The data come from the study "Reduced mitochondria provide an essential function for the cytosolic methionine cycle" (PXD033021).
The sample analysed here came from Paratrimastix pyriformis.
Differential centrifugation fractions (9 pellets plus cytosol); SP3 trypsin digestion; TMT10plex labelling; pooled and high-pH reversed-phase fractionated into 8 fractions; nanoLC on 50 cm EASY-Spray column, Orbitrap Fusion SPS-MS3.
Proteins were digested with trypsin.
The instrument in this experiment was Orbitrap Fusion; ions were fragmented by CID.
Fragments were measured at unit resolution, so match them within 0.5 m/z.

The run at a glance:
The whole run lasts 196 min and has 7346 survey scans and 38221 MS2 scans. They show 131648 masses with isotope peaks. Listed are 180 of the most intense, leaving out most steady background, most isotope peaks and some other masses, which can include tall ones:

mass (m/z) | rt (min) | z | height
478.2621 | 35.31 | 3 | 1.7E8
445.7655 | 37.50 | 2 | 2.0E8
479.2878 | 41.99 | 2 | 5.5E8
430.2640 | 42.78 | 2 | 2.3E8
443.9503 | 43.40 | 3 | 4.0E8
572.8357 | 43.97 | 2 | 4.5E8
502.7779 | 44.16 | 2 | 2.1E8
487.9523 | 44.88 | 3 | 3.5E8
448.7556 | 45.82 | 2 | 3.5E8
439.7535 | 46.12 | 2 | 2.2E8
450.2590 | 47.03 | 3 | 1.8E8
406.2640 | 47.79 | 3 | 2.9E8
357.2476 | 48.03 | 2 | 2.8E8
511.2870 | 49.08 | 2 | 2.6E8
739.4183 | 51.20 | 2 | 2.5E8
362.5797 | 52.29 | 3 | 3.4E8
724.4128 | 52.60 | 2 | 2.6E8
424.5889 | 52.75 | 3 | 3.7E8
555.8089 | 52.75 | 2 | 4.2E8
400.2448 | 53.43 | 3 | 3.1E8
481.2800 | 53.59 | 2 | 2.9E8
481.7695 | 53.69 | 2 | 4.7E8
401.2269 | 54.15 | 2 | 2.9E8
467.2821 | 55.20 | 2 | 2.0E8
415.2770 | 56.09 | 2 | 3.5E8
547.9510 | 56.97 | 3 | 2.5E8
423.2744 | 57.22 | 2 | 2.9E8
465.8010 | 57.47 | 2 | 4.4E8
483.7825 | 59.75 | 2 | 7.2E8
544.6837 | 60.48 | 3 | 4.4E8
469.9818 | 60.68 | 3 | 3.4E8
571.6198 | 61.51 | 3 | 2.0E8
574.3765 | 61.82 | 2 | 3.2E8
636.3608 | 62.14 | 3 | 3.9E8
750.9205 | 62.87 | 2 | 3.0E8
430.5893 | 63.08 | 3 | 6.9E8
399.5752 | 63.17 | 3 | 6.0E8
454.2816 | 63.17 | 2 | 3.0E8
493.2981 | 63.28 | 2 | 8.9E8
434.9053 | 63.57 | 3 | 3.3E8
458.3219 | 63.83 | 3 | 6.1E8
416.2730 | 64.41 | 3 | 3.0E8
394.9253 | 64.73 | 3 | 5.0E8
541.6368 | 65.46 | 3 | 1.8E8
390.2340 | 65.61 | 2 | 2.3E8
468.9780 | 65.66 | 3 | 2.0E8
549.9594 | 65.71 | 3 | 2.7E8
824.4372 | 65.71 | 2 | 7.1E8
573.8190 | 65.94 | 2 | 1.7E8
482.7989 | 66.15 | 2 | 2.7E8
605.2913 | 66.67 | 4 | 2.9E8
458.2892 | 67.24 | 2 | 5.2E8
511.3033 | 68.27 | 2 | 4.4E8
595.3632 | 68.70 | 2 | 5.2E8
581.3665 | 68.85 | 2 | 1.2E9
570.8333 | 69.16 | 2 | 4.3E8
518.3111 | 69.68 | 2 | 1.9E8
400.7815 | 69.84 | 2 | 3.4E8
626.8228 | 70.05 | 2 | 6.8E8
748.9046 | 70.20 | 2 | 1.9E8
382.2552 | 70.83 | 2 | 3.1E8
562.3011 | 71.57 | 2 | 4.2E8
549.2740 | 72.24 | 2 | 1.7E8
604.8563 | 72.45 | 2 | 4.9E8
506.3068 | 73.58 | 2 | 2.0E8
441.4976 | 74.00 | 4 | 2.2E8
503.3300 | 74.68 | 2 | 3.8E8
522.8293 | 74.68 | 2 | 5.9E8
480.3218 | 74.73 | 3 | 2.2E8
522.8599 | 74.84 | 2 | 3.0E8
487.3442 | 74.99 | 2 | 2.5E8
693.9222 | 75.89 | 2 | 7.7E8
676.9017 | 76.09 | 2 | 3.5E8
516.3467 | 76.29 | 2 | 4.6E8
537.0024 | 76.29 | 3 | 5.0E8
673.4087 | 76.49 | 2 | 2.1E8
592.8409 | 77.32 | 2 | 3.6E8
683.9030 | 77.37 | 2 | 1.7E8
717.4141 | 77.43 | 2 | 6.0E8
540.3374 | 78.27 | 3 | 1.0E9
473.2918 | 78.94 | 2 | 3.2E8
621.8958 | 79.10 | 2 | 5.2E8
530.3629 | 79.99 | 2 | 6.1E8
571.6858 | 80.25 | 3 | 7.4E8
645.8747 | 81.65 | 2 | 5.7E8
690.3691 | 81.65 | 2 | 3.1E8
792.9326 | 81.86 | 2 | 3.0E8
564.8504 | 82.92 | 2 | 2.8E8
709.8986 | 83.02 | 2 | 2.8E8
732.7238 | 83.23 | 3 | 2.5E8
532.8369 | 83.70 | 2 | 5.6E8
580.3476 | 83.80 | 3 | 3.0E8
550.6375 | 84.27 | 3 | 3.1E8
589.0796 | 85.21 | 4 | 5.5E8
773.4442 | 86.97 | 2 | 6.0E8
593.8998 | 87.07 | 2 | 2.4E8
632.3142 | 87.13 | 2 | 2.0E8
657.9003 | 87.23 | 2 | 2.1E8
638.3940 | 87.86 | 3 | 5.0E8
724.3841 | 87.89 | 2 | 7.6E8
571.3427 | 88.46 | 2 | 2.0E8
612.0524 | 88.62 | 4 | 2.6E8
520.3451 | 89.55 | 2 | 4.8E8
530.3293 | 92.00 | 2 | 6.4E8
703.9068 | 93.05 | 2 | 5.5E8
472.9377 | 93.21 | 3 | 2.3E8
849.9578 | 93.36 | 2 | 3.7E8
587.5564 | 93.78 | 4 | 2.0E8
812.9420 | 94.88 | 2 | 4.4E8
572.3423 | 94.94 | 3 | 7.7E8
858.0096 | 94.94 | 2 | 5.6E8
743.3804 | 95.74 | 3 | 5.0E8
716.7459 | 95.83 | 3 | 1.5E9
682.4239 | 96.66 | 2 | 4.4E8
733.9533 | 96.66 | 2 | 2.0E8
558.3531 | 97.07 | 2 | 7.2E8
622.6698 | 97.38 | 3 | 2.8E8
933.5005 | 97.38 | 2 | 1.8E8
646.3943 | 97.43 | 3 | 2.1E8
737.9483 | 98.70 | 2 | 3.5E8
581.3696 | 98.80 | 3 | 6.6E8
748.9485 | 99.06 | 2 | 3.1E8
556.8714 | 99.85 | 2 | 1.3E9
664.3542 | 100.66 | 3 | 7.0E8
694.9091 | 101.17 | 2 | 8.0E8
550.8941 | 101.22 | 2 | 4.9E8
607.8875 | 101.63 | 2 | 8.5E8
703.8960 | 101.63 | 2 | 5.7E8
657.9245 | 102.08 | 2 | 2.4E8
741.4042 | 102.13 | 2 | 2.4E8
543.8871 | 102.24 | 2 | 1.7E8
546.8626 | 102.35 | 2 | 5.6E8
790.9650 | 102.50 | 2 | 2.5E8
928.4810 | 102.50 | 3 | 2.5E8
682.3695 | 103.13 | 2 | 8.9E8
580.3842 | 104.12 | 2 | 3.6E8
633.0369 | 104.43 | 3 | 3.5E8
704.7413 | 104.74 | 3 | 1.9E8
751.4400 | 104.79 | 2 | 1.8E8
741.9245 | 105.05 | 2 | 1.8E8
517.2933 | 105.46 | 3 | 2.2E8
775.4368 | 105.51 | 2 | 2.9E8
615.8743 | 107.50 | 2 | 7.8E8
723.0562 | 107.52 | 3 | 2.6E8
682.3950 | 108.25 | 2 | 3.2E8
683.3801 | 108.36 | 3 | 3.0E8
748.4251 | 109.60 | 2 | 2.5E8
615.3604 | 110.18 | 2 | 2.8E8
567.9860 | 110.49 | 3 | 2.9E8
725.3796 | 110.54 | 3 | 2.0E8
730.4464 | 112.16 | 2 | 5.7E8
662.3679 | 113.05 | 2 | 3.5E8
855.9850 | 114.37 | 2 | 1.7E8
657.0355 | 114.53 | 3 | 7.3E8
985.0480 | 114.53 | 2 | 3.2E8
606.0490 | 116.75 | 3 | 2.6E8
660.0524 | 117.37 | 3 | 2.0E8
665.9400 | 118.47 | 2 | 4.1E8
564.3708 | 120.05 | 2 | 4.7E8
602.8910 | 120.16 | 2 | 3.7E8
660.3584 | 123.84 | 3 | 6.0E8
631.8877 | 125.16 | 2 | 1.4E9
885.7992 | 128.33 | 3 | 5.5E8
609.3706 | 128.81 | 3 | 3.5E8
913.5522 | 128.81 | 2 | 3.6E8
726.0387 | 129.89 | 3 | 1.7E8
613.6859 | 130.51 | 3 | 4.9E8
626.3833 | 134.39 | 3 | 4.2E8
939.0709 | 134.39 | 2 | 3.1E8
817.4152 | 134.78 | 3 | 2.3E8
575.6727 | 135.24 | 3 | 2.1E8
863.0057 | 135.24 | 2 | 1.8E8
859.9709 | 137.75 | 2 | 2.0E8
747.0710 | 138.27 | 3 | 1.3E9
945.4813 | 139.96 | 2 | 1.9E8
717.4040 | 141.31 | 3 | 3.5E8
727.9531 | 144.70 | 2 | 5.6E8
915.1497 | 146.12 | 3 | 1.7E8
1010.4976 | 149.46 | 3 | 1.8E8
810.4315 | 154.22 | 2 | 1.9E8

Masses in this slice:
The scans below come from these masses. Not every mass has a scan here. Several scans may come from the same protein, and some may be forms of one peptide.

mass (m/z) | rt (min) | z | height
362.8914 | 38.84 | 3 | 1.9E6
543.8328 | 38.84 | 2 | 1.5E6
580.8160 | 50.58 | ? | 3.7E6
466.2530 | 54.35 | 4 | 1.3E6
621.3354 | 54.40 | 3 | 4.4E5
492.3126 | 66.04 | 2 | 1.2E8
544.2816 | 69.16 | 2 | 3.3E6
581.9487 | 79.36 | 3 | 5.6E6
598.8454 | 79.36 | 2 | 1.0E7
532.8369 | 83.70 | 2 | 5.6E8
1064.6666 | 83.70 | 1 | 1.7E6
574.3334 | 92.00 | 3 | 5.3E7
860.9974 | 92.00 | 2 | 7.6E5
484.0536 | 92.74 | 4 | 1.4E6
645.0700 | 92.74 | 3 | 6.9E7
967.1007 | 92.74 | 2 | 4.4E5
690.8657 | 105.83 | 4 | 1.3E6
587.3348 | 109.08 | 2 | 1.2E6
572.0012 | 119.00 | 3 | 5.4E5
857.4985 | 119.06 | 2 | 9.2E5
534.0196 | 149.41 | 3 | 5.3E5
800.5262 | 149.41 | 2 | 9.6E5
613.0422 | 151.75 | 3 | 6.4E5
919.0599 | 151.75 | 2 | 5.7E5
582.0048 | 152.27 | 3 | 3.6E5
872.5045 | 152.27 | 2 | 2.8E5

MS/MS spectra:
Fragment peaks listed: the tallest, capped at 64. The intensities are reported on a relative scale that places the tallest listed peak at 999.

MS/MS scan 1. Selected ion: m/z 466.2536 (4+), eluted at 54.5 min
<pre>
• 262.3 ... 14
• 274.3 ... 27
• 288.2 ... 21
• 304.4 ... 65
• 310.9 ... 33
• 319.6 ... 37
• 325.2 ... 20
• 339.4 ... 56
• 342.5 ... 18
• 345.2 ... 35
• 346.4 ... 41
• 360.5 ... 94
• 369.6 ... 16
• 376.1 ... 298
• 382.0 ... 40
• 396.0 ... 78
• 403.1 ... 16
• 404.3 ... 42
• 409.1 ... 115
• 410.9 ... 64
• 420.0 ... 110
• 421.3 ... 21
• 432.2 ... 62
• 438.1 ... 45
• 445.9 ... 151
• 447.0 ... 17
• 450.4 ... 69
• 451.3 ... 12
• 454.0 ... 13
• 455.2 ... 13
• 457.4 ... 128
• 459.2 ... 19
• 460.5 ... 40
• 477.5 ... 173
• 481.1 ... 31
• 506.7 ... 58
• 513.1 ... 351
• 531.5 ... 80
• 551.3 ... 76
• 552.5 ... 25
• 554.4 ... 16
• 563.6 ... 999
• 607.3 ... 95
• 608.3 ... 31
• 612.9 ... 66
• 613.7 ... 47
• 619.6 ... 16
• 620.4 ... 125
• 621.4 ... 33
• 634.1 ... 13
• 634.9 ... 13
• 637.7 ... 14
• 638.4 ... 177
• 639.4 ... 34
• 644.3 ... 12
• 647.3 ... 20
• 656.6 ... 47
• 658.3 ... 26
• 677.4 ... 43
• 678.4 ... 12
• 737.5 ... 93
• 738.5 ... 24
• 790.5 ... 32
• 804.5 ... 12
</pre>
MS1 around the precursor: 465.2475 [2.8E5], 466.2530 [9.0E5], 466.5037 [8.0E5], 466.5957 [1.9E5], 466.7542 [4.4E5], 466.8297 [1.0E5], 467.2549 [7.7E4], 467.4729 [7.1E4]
Match: [TMT6plex]-SSFSVTAIRPHQM[Oxidation]R
How sure: 0.99
What each peak is: 376.1 (y9+++ or a2), 404.3 (b2), 409.1 (y10+++), 477.5 (y7++), 513.1 (y8++), 551.3 (b3), 563.6 (y9++), 612.9 (y10++), 620.4 (b4-H2O), 621.4 (b4-H2O iso1), 638.4 (b4 or b10++), 656.6 (y11++), 737.5 (b5), 738.5 (b5 iso1)

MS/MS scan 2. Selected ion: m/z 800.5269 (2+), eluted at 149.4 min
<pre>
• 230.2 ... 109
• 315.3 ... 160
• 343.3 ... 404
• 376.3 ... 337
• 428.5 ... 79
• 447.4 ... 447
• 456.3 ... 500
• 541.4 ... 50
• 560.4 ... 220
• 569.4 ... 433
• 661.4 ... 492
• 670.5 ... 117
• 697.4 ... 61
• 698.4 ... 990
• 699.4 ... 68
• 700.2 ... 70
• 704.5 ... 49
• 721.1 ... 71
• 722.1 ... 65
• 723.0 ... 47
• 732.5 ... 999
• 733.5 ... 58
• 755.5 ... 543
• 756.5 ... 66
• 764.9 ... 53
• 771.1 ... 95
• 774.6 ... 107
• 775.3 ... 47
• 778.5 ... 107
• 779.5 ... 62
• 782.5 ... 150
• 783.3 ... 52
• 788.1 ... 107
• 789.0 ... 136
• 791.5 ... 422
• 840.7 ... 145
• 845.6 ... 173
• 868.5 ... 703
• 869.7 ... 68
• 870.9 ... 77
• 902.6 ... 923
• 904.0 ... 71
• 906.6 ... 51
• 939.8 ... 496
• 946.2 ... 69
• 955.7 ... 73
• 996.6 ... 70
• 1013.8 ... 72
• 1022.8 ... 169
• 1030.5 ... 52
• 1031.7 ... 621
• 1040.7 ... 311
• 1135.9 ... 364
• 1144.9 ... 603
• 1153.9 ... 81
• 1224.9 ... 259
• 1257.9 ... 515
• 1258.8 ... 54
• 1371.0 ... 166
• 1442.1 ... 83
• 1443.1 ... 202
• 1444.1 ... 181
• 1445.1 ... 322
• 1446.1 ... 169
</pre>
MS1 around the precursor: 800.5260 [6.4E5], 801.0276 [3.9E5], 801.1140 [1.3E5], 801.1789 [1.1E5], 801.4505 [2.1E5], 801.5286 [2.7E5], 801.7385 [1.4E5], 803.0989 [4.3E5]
Match: [TMT6plex]-LLLEGIATLAK[TMT6plex]
How sure: 0.99
What each peak is: 315.3 (a1), 343.3 (b1), 376.3 (y1), 428.5 (a2), 447.4 (y2), 456.3 (b2), 541.4 (a3), 560.4 (y3), 569.4 (b3), 661.4 (y4), 670.5 (a4), 698.4 (b4), 699.4 (b4 iso1), 732.5 (y5), 733.5 (y5 iso1), 755.5 (b5), 756.5 (b5 iso1), 791.5 (prec-H2O++), 840.7 (a6), 845.6 (y6), 868.5 (b6), 869.7 (b6 iso1), 902.6 (y7), 939.8 (b7), 1013.8 (y8-H2O), 1022.8 (b8-H2O), 1031.7 (y8), 1040.7 (b8), 1144.9 (y9), 1153.9 (b9), 1224.9 (b10), 1257.9 (y10), 1258.8 (y10 iso1)

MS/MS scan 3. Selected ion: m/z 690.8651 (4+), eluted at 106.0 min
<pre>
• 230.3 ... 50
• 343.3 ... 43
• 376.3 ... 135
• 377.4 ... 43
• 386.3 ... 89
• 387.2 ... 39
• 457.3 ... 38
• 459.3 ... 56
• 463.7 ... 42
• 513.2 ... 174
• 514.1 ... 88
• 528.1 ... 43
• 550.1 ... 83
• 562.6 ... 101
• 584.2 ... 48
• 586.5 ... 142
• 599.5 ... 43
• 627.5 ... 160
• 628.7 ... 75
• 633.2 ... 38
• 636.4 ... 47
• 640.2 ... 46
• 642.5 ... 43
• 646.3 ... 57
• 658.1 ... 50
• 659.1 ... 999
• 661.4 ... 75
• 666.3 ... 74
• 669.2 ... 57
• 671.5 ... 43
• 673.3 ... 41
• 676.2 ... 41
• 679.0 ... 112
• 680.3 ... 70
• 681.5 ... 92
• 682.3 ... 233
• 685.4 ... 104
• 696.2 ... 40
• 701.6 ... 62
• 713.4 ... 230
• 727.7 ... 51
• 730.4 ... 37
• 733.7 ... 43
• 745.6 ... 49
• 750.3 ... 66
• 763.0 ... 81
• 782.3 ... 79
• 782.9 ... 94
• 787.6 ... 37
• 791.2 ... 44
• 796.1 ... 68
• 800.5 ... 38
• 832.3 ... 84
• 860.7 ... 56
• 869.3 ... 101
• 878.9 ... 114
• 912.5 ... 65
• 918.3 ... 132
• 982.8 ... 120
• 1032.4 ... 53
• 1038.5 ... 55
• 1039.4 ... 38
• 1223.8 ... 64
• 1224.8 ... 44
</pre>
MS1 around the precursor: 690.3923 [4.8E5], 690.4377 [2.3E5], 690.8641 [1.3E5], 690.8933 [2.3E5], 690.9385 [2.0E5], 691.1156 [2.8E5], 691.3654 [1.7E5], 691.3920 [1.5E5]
Match: [TMT6plex]-RQPGLEDLDFYVGDEVNAHK[TMT6plex]
How sure: 0.99
What each peak is: 376.3 (y1), 377.4 (y1 iso1), 386.3 (b1), 513.2 (y2), 550.1 (y8++), 584.2 (y3), 627.5 (b9++), 782.9 (b11++), 832.3 (b12++), 918.3 (b14++), 982.8 (b15++)

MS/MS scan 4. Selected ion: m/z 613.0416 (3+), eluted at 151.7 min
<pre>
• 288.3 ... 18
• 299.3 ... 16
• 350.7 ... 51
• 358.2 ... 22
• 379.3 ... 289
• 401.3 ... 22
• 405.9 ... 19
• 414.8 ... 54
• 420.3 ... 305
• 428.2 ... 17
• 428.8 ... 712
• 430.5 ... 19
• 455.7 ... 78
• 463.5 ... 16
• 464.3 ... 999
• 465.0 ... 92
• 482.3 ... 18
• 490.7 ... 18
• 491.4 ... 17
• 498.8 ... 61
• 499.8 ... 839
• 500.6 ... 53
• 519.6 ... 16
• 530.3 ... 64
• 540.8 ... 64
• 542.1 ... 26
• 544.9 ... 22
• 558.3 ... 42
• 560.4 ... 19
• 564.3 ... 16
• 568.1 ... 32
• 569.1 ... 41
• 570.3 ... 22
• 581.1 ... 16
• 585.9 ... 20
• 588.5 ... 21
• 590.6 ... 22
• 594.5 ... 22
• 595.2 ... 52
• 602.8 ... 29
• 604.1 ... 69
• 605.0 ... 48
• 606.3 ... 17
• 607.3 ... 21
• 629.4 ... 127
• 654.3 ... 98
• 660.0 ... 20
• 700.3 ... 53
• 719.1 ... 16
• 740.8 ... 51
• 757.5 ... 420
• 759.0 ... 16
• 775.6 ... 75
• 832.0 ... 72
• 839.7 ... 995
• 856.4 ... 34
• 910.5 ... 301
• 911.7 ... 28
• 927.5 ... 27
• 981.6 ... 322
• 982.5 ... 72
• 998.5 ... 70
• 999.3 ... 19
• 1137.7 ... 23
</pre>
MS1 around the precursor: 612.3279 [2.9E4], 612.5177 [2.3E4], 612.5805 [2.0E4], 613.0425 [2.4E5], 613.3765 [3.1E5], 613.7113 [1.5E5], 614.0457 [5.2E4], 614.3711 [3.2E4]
Match: [TMT6plex]-SALGAAGVAAPLVELLR
How sure: 0.99
What each peak is: 379.3 (b7++), 401.3 (y3), 428.8 (b8++), 464.3 (b9++), 499.8 (b10++), 530.3 (y4), 540.8 (y10++), 558.3 (b4), 629.4 (y5 or b5), 654.3 (b13++), 700.3 (b6), 757.5 (b7), 775.6 (b15++), 832.0 (b16++), 839.7 (y7), 910.5 (y8), 911.7 (y8 iso1), 927.5 (b9), 981.6 (y9), 982.5 (y9 iso1), 998.5 (b10), 1137.7 (y11)

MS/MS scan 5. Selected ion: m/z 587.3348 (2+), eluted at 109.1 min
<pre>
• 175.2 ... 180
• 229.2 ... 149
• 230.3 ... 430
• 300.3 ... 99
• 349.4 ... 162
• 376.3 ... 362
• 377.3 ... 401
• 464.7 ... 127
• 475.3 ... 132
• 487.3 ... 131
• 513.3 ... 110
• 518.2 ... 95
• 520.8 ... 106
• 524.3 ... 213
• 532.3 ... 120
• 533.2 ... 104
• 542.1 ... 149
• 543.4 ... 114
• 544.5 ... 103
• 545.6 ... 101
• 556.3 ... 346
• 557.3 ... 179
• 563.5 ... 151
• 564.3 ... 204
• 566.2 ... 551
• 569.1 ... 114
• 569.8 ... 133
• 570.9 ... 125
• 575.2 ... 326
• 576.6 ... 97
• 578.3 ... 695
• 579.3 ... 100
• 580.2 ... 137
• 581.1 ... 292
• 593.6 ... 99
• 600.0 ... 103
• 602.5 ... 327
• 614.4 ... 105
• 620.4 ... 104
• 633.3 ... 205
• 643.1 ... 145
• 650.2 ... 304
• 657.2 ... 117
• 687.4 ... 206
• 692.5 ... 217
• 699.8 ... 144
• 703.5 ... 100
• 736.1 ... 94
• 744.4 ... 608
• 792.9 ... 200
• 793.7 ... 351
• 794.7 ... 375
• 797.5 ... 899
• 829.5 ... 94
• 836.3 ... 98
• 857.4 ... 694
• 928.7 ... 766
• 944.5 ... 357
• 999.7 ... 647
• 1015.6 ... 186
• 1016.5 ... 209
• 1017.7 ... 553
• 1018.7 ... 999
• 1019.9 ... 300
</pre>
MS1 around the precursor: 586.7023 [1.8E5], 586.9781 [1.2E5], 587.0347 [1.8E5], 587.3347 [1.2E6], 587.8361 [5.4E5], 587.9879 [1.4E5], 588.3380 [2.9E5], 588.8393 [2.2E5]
Match: [TMT6plex]-FFYGLAAR
How sure: 0.99
What each peak is: 175.2 (y1), 229.2 (y2-NH3), 349.4 (a1), 377.3 (b1), 487.3 (y5), 524.3 (b2), 578.3 (prec-H2O++), 633.3 (y6-NH3), 650.2 (y6), 687.4 (b3), 744.4 (b4), 797.5 (y7), 857.4 (b5), 928.7 (b6), 999.7 (b7)

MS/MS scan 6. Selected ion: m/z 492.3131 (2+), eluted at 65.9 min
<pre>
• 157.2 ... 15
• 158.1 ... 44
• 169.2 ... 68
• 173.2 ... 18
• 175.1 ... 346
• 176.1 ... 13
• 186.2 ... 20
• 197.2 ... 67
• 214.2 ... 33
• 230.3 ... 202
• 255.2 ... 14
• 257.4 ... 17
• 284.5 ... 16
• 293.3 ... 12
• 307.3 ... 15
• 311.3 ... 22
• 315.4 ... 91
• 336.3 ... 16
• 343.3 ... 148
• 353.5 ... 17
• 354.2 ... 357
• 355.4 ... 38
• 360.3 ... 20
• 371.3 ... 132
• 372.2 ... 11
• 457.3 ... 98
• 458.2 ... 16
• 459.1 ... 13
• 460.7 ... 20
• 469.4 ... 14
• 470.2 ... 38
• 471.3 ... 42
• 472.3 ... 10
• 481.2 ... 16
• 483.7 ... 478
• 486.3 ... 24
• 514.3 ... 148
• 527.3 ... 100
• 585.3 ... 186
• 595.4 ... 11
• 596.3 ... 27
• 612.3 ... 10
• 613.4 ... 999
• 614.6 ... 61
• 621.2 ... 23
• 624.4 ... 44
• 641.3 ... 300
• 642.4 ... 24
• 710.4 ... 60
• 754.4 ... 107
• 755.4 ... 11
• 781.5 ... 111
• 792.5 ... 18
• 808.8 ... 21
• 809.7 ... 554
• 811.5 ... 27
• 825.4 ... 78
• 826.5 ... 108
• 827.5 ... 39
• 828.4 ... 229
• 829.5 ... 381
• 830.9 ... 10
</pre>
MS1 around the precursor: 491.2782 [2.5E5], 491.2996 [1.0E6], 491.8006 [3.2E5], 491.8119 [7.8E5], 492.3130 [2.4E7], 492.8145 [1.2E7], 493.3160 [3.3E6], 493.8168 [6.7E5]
Match: [TMT6plex]-LNGVPVR
How sure: 0.99
What each peak is: 158.1 (y1-NH3), 175.1 (y1), 315.4 (a1), 343.3 (b1), 354.2 (y3-NH3), 355.4 (y3-NH3 iso1), 371.3 (y3), 372.2 (y3 iso1), 457.3 (b2), 458.2 (b2 iso1), 470.2 (y4), 483.7 (prec-H2O++), 486.3 (a3), 514.3 (b3), 527.3 (y5), 596.3 (b4-NH3), 613.4 (b4), 624.4 (y6-NH3), 641.3 (y6), 642.4 (y6 iso1), 710.4 (b5), 781.5 (a6), 809.7 (b6)

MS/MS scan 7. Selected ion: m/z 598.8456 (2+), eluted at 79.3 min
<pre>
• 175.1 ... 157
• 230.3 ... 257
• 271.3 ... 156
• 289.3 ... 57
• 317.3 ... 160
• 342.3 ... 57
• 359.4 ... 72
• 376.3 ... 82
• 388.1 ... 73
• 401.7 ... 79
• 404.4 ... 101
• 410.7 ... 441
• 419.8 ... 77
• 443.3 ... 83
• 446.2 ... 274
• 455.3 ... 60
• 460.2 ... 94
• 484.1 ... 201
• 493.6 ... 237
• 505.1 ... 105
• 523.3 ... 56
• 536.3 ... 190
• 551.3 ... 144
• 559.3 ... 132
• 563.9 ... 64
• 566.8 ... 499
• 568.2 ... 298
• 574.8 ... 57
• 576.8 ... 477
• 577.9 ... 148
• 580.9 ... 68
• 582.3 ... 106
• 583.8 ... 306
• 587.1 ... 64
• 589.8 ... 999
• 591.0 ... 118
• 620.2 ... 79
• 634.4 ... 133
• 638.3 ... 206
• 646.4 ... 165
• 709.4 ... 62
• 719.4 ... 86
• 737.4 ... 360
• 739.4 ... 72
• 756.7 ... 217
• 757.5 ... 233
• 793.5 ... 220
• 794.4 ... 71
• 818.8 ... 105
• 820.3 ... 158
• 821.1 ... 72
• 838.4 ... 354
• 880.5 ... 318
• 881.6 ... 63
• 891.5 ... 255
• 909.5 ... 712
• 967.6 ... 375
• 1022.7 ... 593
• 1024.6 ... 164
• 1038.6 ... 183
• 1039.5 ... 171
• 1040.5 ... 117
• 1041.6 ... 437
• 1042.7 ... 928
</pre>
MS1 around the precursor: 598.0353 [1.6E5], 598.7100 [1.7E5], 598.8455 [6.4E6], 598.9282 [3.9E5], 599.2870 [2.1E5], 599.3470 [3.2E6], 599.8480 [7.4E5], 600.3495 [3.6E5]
Against scan 1, the neutral mass is about 665.31 Da lighter. Recurring here: that scan's b2, b3 and b5.
Match: [TMT6plex]-SSFSVTAIR
How sure: 0.99
What each peak is: 175.1 (y1), 289.3 (a1), 317.3 (b1), 342.3 (y3-NH3), 359.4 (y3), 376.3 (a2), 404.4 (b2), 443.3 (y4-NH3), 460.2 (y4), 523.3 (a3), 551.3 (b3), 559.3 (y5), 589.8 (prec-H2O++), 620.2 (b4-H2O), 638.3 (b4), 646.4 (y6), 709.4 (a5), 719.4 (b5-H2O), 737.4 (b5), 793.5 (y7), 794.4 (y7 iso1), 838.4 (b6), 880.5 (y8), 891.5 (b7-H2O), 909.5 (b7), 1022.7 (b8)

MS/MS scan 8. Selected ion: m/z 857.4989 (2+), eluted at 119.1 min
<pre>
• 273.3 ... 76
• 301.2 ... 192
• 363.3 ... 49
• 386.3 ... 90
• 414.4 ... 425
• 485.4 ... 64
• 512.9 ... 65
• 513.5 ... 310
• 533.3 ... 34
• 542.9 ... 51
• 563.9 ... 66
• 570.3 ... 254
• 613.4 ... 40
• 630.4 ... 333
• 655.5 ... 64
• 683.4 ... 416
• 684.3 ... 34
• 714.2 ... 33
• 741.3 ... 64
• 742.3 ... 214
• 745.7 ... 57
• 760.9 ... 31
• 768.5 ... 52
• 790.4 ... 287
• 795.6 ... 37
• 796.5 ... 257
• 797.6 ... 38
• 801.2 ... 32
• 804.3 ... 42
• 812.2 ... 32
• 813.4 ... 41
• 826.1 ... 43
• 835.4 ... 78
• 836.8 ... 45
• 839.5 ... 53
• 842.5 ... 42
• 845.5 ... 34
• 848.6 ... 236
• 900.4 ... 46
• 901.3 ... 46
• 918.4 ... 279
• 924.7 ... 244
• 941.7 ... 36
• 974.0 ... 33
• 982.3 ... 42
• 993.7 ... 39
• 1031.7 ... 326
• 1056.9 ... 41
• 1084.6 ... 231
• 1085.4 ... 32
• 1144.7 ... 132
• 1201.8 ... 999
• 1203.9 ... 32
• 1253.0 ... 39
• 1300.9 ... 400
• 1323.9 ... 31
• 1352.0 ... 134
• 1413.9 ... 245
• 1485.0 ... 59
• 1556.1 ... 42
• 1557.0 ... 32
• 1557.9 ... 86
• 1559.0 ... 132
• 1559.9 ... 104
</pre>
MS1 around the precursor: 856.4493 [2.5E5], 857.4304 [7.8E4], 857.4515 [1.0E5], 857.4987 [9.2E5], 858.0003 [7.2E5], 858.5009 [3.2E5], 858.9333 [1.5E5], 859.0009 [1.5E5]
Match: [TMT6plex]-ALVGLLQC[Carbamidomethyl]PAVTSR
How sure: 0.99
What each peak is: 273.3 (a1), 301.2 (b1), 363.3 (y3), 386.3 (a2), 414.4 (b2), 485.4 (a3), 513.5 (b3), 533.3 (y5), 570.3 (b4), 613.4 (y6-NH3), 630.4 (y6), 655.5 (a5), 683.4 (b5), 684.3 (b5 iso1), 768.5 (a6), 790.4 (y7), 796.5 (b6), 797.6 (b6 iso1), 848.6 (prec-H2O++), 900.4 (y8-H2O), 918.4 (y8), 924.7 (b7), 1031.7 (y9), 1084.6 (b8), 1144.7 (y10), 1201.8 (y11), 1300.9 (y12), 1323.9 (a11), 1352.0 (b11), 1413.9 (y13)

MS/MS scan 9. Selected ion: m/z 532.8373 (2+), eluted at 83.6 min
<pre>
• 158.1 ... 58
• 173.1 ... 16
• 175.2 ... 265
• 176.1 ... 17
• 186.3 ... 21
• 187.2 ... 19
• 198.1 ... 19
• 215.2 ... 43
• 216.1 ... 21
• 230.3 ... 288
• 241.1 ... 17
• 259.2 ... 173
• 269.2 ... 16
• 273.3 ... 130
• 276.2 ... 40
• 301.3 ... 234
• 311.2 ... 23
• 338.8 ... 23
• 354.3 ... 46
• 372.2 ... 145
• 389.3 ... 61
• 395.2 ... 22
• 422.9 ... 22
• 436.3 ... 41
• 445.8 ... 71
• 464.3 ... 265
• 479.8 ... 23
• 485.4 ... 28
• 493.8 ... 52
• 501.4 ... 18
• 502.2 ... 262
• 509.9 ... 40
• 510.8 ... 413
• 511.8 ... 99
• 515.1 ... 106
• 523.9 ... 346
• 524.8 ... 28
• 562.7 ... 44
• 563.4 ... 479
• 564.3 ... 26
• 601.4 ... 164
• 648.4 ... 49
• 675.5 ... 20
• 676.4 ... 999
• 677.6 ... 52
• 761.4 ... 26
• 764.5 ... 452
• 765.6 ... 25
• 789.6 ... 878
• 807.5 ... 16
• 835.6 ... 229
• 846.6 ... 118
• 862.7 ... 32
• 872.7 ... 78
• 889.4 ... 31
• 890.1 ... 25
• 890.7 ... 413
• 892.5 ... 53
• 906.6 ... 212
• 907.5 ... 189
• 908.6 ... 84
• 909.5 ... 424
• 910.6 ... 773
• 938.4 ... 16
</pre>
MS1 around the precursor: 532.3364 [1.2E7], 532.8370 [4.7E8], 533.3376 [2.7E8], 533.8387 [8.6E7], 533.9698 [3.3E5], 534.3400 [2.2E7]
Match: [TMT6plex]-AYVILTR
How sure: 0.99
What each peak is: 158.1 (y1-NH3), 175.2 (y1), 259.2 (y2-NH3), 273.3 (a1), 276.2 (y2), 301.3 (b1), 372.2 (y3-NH3), 389.3 (y3), 436.3 (a2), 464.3 (b2), 485.4 (y4-NH3), 523.9 (prec-H2O++), 563.4 (b3), 564.3 (b3 iso1), 601.4 (y5), 676.4 (b4), 764.5 (y6), 765.6 (y6 iso1), 789.6 (b5), 862.7 (a6), 872.7 (b6-H2O), 890.7 (b6)

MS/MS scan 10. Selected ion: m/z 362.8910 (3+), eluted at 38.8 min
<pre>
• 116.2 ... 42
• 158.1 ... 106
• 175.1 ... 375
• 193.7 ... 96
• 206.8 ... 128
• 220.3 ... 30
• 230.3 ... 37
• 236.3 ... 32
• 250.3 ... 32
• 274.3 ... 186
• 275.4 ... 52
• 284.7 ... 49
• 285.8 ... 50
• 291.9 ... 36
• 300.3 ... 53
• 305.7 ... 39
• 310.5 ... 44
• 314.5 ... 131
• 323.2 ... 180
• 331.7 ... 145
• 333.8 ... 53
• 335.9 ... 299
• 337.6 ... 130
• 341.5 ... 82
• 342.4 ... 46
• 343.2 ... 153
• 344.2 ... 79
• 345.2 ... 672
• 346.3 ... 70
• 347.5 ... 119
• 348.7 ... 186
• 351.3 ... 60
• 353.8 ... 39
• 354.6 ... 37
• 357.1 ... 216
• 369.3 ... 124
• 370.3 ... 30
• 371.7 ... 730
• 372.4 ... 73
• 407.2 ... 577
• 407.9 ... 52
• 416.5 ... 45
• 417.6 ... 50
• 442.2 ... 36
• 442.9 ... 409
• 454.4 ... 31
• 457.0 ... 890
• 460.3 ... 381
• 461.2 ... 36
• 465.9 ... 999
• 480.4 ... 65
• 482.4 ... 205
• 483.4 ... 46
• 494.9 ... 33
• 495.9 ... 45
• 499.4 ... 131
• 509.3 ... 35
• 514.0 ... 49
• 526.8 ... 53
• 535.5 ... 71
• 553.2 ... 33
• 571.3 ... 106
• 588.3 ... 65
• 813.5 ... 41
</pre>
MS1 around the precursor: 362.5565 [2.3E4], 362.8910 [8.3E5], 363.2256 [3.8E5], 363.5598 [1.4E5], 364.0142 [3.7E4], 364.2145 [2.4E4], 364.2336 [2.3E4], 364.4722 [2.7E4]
Match: [TMT6plex]-RLQDAVR
How sure: 0.99
What each peak is: 158.1 (y1-NH3), 175.1 (y1), 193.7 (b1++), 274.3 (y2), 314.5 (b3++), 345.2 (y3), 351.3 (y6++), 357.1 (prec-H2O+++), 371.7 (b4++), 407.2 (b5++), 442.2 (y4-H2O), 457.0 (b6++), 460.3 (y4), 461.2 (y4 iso1), 482.4 (b2-NH3), 483.4 (b2-NH3 iso1), 499.4 (b2), 571.3 (y5-NH3), 588.3 (y5), 813.5 (b5)

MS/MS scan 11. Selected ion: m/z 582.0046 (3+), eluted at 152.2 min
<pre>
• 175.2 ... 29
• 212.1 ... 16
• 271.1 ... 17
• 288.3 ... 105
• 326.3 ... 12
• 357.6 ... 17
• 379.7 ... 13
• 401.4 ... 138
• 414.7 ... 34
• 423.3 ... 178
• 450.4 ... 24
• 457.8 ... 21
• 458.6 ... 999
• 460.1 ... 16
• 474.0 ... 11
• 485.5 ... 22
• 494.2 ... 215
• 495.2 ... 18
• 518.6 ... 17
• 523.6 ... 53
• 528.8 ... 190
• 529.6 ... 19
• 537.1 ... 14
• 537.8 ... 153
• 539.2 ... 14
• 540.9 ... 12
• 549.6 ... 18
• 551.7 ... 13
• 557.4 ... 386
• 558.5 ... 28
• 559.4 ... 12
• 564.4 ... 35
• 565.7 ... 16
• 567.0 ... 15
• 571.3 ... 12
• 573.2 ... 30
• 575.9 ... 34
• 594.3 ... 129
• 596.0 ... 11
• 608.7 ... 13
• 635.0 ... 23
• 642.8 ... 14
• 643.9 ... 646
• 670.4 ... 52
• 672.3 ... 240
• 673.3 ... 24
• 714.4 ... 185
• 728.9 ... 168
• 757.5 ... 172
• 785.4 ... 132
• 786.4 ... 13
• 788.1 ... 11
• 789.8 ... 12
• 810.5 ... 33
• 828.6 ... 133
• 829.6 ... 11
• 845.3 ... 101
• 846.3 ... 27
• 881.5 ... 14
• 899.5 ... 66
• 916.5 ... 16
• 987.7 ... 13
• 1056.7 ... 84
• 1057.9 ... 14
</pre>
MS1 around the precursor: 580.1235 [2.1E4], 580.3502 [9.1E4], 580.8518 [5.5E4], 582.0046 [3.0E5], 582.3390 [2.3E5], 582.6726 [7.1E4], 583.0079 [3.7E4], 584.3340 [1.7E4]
Match: [TMT6plex]-ALGDAGMAASLVGLLR
How sure: 0.99
What each peak is: 175.2 (y1), 288.3 (y2), 401.4 (y3), 414.7 (y8++), 423.3 (b7++), 458.6 (y4 or b8++), 485.5 (b9-H2O++), 494.2 (b9++), 528.8 (b10-H2O++), 537.8 (b10++), 557.4 (y5), 558.5 (y5 iso1), 594.3 (b11++), 635.0 (b12-H2O++), 643.9 (b12++), 670.4 (y6), 672.3 (b13++), 714.4 (b6), 728.9 (b14++), 757.5 (y7), 785.4 (b15++), 810.5 (y8-H2O), 828.6 (y8), 829.6 (y8 iso1), 845.3 (b7), 846.3 (b7 iso1), 899.5 (y9), 1056.7 (b10-H2O)

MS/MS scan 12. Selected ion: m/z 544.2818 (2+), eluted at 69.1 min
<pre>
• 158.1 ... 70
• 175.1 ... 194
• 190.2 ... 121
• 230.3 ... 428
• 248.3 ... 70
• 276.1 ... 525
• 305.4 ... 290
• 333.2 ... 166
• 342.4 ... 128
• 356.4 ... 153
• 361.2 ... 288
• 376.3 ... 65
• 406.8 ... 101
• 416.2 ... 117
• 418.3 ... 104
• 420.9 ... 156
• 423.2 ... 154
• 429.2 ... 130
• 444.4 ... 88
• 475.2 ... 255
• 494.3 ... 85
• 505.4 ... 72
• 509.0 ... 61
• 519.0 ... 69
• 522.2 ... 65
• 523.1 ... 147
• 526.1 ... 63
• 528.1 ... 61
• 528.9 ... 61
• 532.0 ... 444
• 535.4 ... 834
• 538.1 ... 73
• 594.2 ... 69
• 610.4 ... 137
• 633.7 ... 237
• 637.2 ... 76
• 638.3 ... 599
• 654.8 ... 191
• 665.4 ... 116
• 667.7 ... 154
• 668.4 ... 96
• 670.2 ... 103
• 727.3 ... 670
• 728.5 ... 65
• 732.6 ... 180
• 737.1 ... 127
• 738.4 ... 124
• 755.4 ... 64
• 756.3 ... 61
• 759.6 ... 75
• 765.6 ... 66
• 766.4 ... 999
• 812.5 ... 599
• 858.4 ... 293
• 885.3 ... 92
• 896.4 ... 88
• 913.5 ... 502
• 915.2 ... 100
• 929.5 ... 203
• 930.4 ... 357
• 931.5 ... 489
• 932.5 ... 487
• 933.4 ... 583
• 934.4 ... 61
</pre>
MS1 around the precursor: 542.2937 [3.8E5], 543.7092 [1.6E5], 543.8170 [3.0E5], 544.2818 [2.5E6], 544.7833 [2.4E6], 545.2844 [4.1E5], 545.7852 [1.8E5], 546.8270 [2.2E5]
Match: [TMT6plex]-MGGYQFR
How sure: 0.99
What each peak is: 158.1 (y1-NH3), 175.1 (y1), 333.2 (a1), 361.2 (b1), 418.3 (b2), 475.2 (b3), 535.4 (prec-H2O++), 610.4 (a4), 638.3 (b4), 727.3 (y6), 728.5 (y6 iso1), 766.4 (b5), 896.4 (b6-NH3), 913.5 (b6)

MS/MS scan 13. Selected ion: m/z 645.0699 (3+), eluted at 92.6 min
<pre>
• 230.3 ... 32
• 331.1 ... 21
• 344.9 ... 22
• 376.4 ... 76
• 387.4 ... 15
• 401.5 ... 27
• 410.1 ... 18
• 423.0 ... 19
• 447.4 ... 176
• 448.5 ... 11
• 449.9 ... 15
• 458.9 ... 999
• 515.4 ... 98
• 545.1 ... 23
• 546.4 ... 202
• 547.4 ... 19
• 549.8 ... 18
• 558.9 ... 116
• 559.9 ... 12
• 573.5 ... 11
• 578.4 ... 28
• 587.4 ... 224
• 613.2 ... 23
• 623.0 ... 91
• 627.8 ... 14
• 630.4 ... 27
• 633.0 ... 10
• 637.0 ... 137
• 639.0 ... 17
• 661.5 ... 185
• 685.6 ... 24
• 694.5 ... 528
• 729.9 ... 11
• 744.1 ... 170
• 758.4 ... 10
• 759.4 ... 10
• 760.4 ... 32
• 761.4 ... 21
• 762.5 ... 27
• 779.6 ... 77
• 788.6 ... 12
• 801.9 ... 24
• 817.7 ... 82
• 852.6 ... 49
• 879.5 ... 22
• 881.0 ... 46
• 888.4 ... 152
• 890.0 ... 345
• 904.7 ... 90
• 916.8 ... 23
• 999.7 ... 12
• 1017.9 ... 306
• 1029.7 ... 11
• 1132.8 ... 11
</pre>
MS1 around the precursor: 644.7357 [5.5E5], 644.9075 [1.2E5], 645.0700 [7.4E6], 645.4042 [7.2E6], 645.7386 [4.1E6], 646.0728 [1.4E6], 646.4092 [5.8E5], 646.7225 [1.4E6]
Match: [TMT6plex]-TK[TMT6plex]IDISGVDVAK[TMT6plex]
How sure: 0.99
What each peak is: 344.9 (b2++), 376.4 (y1), 401.5 (b3++), 447.4 (y2), 448.5 (y2 iso1), 458.9 (b4++), 515.4 (b5++), 546.4 (y3), 547.4 (y3 iso1), 558.9 (b6++), 578.4 (b7-H2O++), 587.4 (b7++), 637.0 (b8++), 661.5 (y4), 685.6 (b9-H2O++), 694.5 (b9++), 744.1 (b10++), 760.4 (y5), 779.6 (b11++), 817.7 (y6), 904.7 (y7), 916.8 (b4), 1017.9 (y8), 1132.8 (y9)

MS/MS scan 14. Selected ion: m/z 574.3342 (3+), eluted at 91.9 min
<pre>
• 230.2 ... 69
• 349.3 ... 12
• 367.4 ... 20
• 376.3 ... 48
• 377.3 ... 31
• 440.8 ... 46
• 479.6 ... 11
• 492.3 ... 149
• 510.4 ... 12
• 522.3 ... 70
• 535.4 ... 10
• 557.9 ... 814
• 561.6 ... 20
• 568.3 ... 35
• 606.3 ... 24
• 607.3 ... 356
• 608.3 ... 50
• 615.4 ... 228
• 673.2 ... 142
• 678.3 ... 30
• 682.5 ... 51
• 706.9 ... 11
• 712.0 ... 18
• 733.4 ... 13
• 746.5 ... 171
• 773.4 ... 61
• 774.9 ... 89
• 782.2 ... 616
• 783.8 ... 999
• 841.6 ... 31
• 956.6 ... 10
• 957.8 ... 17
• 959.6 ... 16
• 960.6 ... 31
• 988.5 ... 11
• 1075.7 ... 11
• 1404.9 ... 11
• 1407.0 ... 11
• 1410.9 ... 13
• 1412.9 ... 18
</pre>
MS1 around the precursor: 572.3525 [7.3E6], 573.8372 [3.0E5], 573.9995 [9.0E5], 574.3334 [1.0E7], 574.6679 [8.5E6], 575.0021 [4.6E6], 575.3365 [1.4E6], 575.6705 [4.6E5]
Match: [TMT6plex]-FDDAYFK[TMT6plex]K[TMT6plex]
How sure: 0.99
What each peak is: 367.4 (y2++), 376.3 (y1), 440.8 (y3++), 492.3 (b2), 522.3 (y4++), 557.9 (y5++), 606.3 (y6-H2O++), 607.3 (b3), 608.3 (b3 iso1), 615.4 (y6++), 673.2 (y7++), 678.3 (b4), 841.6 (b5), 988.5 (b6)

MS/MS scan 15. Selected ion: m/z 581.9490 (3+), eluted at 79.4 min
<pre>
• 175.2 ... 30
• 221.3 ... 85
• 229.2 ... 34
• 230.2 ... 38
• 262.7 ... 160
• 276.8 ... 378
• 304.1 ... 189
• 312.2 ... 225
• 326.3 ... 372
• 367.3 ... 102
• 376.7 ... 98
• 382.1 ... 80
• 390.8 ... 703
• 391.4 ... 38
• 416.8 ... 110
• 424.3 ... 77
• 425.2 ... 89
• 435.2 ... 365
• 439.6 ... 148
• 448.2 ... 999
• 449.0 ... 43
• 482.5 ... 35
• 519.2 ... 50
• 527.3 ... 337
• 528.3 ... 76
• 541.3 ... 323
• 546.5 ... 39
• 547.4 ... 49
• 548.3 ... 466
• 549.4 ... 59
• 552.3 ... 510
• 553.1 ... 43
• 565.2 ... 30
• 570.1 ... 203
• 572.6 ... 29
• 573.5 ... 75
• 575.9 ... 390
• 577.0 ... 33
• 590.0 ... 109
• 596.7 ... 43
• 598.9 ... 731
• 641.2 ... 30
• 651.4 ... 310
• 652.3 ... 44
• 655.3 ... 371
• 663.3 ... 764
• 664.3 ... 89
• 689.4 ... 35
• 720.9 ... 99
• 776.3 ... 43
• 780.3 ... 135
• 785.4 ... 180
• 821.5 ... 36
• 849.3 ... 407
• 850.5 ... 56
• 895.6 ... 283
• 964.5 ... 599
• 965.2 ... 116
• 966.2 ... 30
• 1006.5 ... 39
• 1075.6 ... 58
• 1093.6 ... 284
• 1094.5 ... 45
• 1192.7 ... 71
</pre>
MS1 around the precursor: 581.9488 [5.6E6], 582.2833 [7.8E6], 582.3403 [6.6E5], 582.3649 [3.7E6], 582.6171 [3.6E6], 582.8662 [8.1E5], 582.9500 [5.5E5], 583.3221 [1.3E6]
Match: [TMT6plex]-HGQVEDWDLMER
How sure: 0.99
What each peak is: 175.2 (y1), 276.8 (b3++), 304.1 (y2), 326.3 (b4++), 367.3 (b1), 390.8 (b5++), 424.3 (b2), 425.2 (y6++), 435.2 (y3), 448.2 (b6++), 541.3 (b7++), 547.4 (y8++), 548.3 (y4), 549.4 (y4 iso1), 552.3 (b3), 553.1 (b3 iso1), 575.9 (prec-H2O+++), 590.0 (b8-H2O++), 596.7 (y9++), 598.9 (b8++), 651.4 (b4), 652.3 (b4 iso1), 655.3 (b9++), 663.3 (y5), 664.3 (y5 iso1), 689.4 (y11++), 720.9 (b10++), 780.3 (b5), 785.4 (b11++), 849.3 (y6), 850.5 (y6 iso1), 964.5 (y7), 1093.6 (y8), 1094.5 (y8 iso1)

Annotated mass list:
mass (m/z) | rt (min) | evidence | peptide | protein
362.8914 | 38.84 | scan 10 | [TMT6plex]-RLQDAVR | Actin-related protein 3 (A0ABQ8UU89)
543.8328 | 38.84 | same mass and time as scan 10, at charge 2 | [TMT6plex]-RLQDAVR | Actin-related protein 3 (A0ABQ8UU89)
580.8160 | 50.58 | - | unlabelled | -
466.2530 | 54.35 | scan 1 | [TMT6plex]-SSFSVTAIRPHQM[Oxidation]R | 60S ribosomal protein L6-B (A0ABQ8UDH0)
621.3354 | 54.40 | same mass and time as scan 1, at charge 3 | [TMT6plex]-SSFSVTAIRPHQM[Oxidation]R | 60S ribosomal protein L6-B (A0ABQ8UDH0)
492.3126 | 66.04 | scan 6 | [TMT6plex]-LNGVPVR | 60S ribosomal protein L6-B (A0ABQ8UDH0)
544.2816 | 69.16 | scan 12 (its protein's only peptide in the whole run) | [TMT6plex]-MGGYQFR | RanBP2-type domain-containing protein (A0ABQ8URF5) (rests on one peptide)
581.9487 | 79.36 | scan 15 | [TMT6plex]-HGQVEDWDLMER | Actin-related protein 3 (A0ABQ8UU89)
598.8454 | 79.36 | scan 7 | [TMT6plex]-SSFSVTAIR | 60S ribosomal protein L6-B (A0ABQ8UDH0)
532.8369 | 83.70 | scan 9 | [TMT6plex]-AYVILTR | 60S ribosomal protein L6-B (A0ABQ8UDH0)
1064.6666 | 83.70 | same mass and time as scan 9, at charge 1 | [TMT6plex]-AYVILTR | 60S ribosomal protein L6-B (A0ABQ8UDH0)
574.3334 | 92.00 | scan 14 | [TMT6plex]-FDDAYFK[TMT6plex]K[TMT6plex] | 60S ribosomal protein L6-B (A0ABQ8UDH0)
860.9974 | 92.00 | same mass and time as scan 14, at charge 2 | [TMT6plex]-FDDAYFK[TMT6plex]K[TMT6plex] | 60S ribosomal protein L6-B (A0ABQ8UDH0)
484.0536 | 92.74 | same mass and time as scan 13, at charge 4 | [TMT6plex]-TK[TMT6plex]IDISGVDVAK[TMT6plex] | 60S ribosomal protein L6-B (A0ABQ8UDH0)
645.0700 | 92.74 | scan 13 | [TMT6plex]-TK[TMT6plex]IDISGVDVAK[TMT6plex] | 60S ribosomal protein L6-B (A0ABQ8UDH0)
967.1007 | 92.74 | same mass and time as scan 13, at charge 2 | [TMT6plex]-TK[TMT6plex]IDISGVDVAK[TMT6plex] | 60S ribosomal protein L6-B (A0ABQ8UDH0)
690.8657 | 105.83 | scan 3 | [TMT6plex]-RQPGLEDLDFYVGDEVNAHK[TMT6plex] | Actin-related protein 3 (A0ABQ8UU89)
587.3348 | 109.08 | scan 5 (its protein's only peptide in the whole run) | [TMT6plex]-FFYGLAAR | Ribonuclease H2 subunit B (A0ABQ8UE74) (rests on one peptide)
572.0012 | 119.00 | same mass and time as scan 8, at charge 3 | [TMT6plex]-ALVGLLQC[Carbamidomethyl]PAVTSR | Uncharacterized protein (A0ABQ8UMS7)
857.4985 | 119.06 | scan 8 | [TMT6plex]-ALVGLLQC[Carbamidomethyl]PAVTSR | Uncharacterized protein (A0ABQ8UMS7)
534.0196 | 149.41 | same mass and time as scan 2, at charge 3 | [TMT6plex]-LLLEGIATLAK[TMT6plex] | Uncharacterized protein (A0ABQ8UMS7)
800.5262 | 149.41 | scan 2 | [TMT6plex]-LLLEGIATLAK[TMT6plex] | Uncharacterized protein (A0ABQ8UMS7)
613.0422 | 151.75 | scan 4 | [TMT6plex]-SALGAAGVAAPLVELLR | Uncharacterized protein (A0ABQ8UMS7)
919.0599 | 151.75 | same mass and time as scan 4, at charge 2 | [TMT6plex]-SALGAAGVAAPLVELLR | Uncharacterized protein (A0ABQ8UMS7)
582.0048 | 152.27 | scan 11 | [TMT6plex]-ALGDAGMAASLVGLLR | Uncharacterized protein (A0ABQ8UMS7)
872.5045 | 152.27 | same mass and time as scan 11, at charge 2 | [TMT6plex]-ALGDAGMAASLVGLLR | Uncharacterized protein (A0ABQ8UMS7)

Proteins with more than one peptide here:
- Scans 1, 6, 7, 9, 13 and 14: 6 peptides of 60S ribosomal protein L6-B (PAPYR_9642, A0ABQ8UDH0). These scans cover residues 40-46, 51-77 and 131-144 of its 145 residues.
- Scans 2, 4, 8 and 11: 4 peptides of Uncharacterized protein (PAPYR_4855, A0ABQ8UMS7). These scans cover residues 160-173, 330-340, 634-649 and 681-697 of its 1039 residues.
- Scans 3, 10 and 15: 3 peptides of Actin-related protein 3 (PAPYR_697, A0ABQ8UU89). These scans cover residues 47-66, 77-88 and 332-338 of its 414 residues.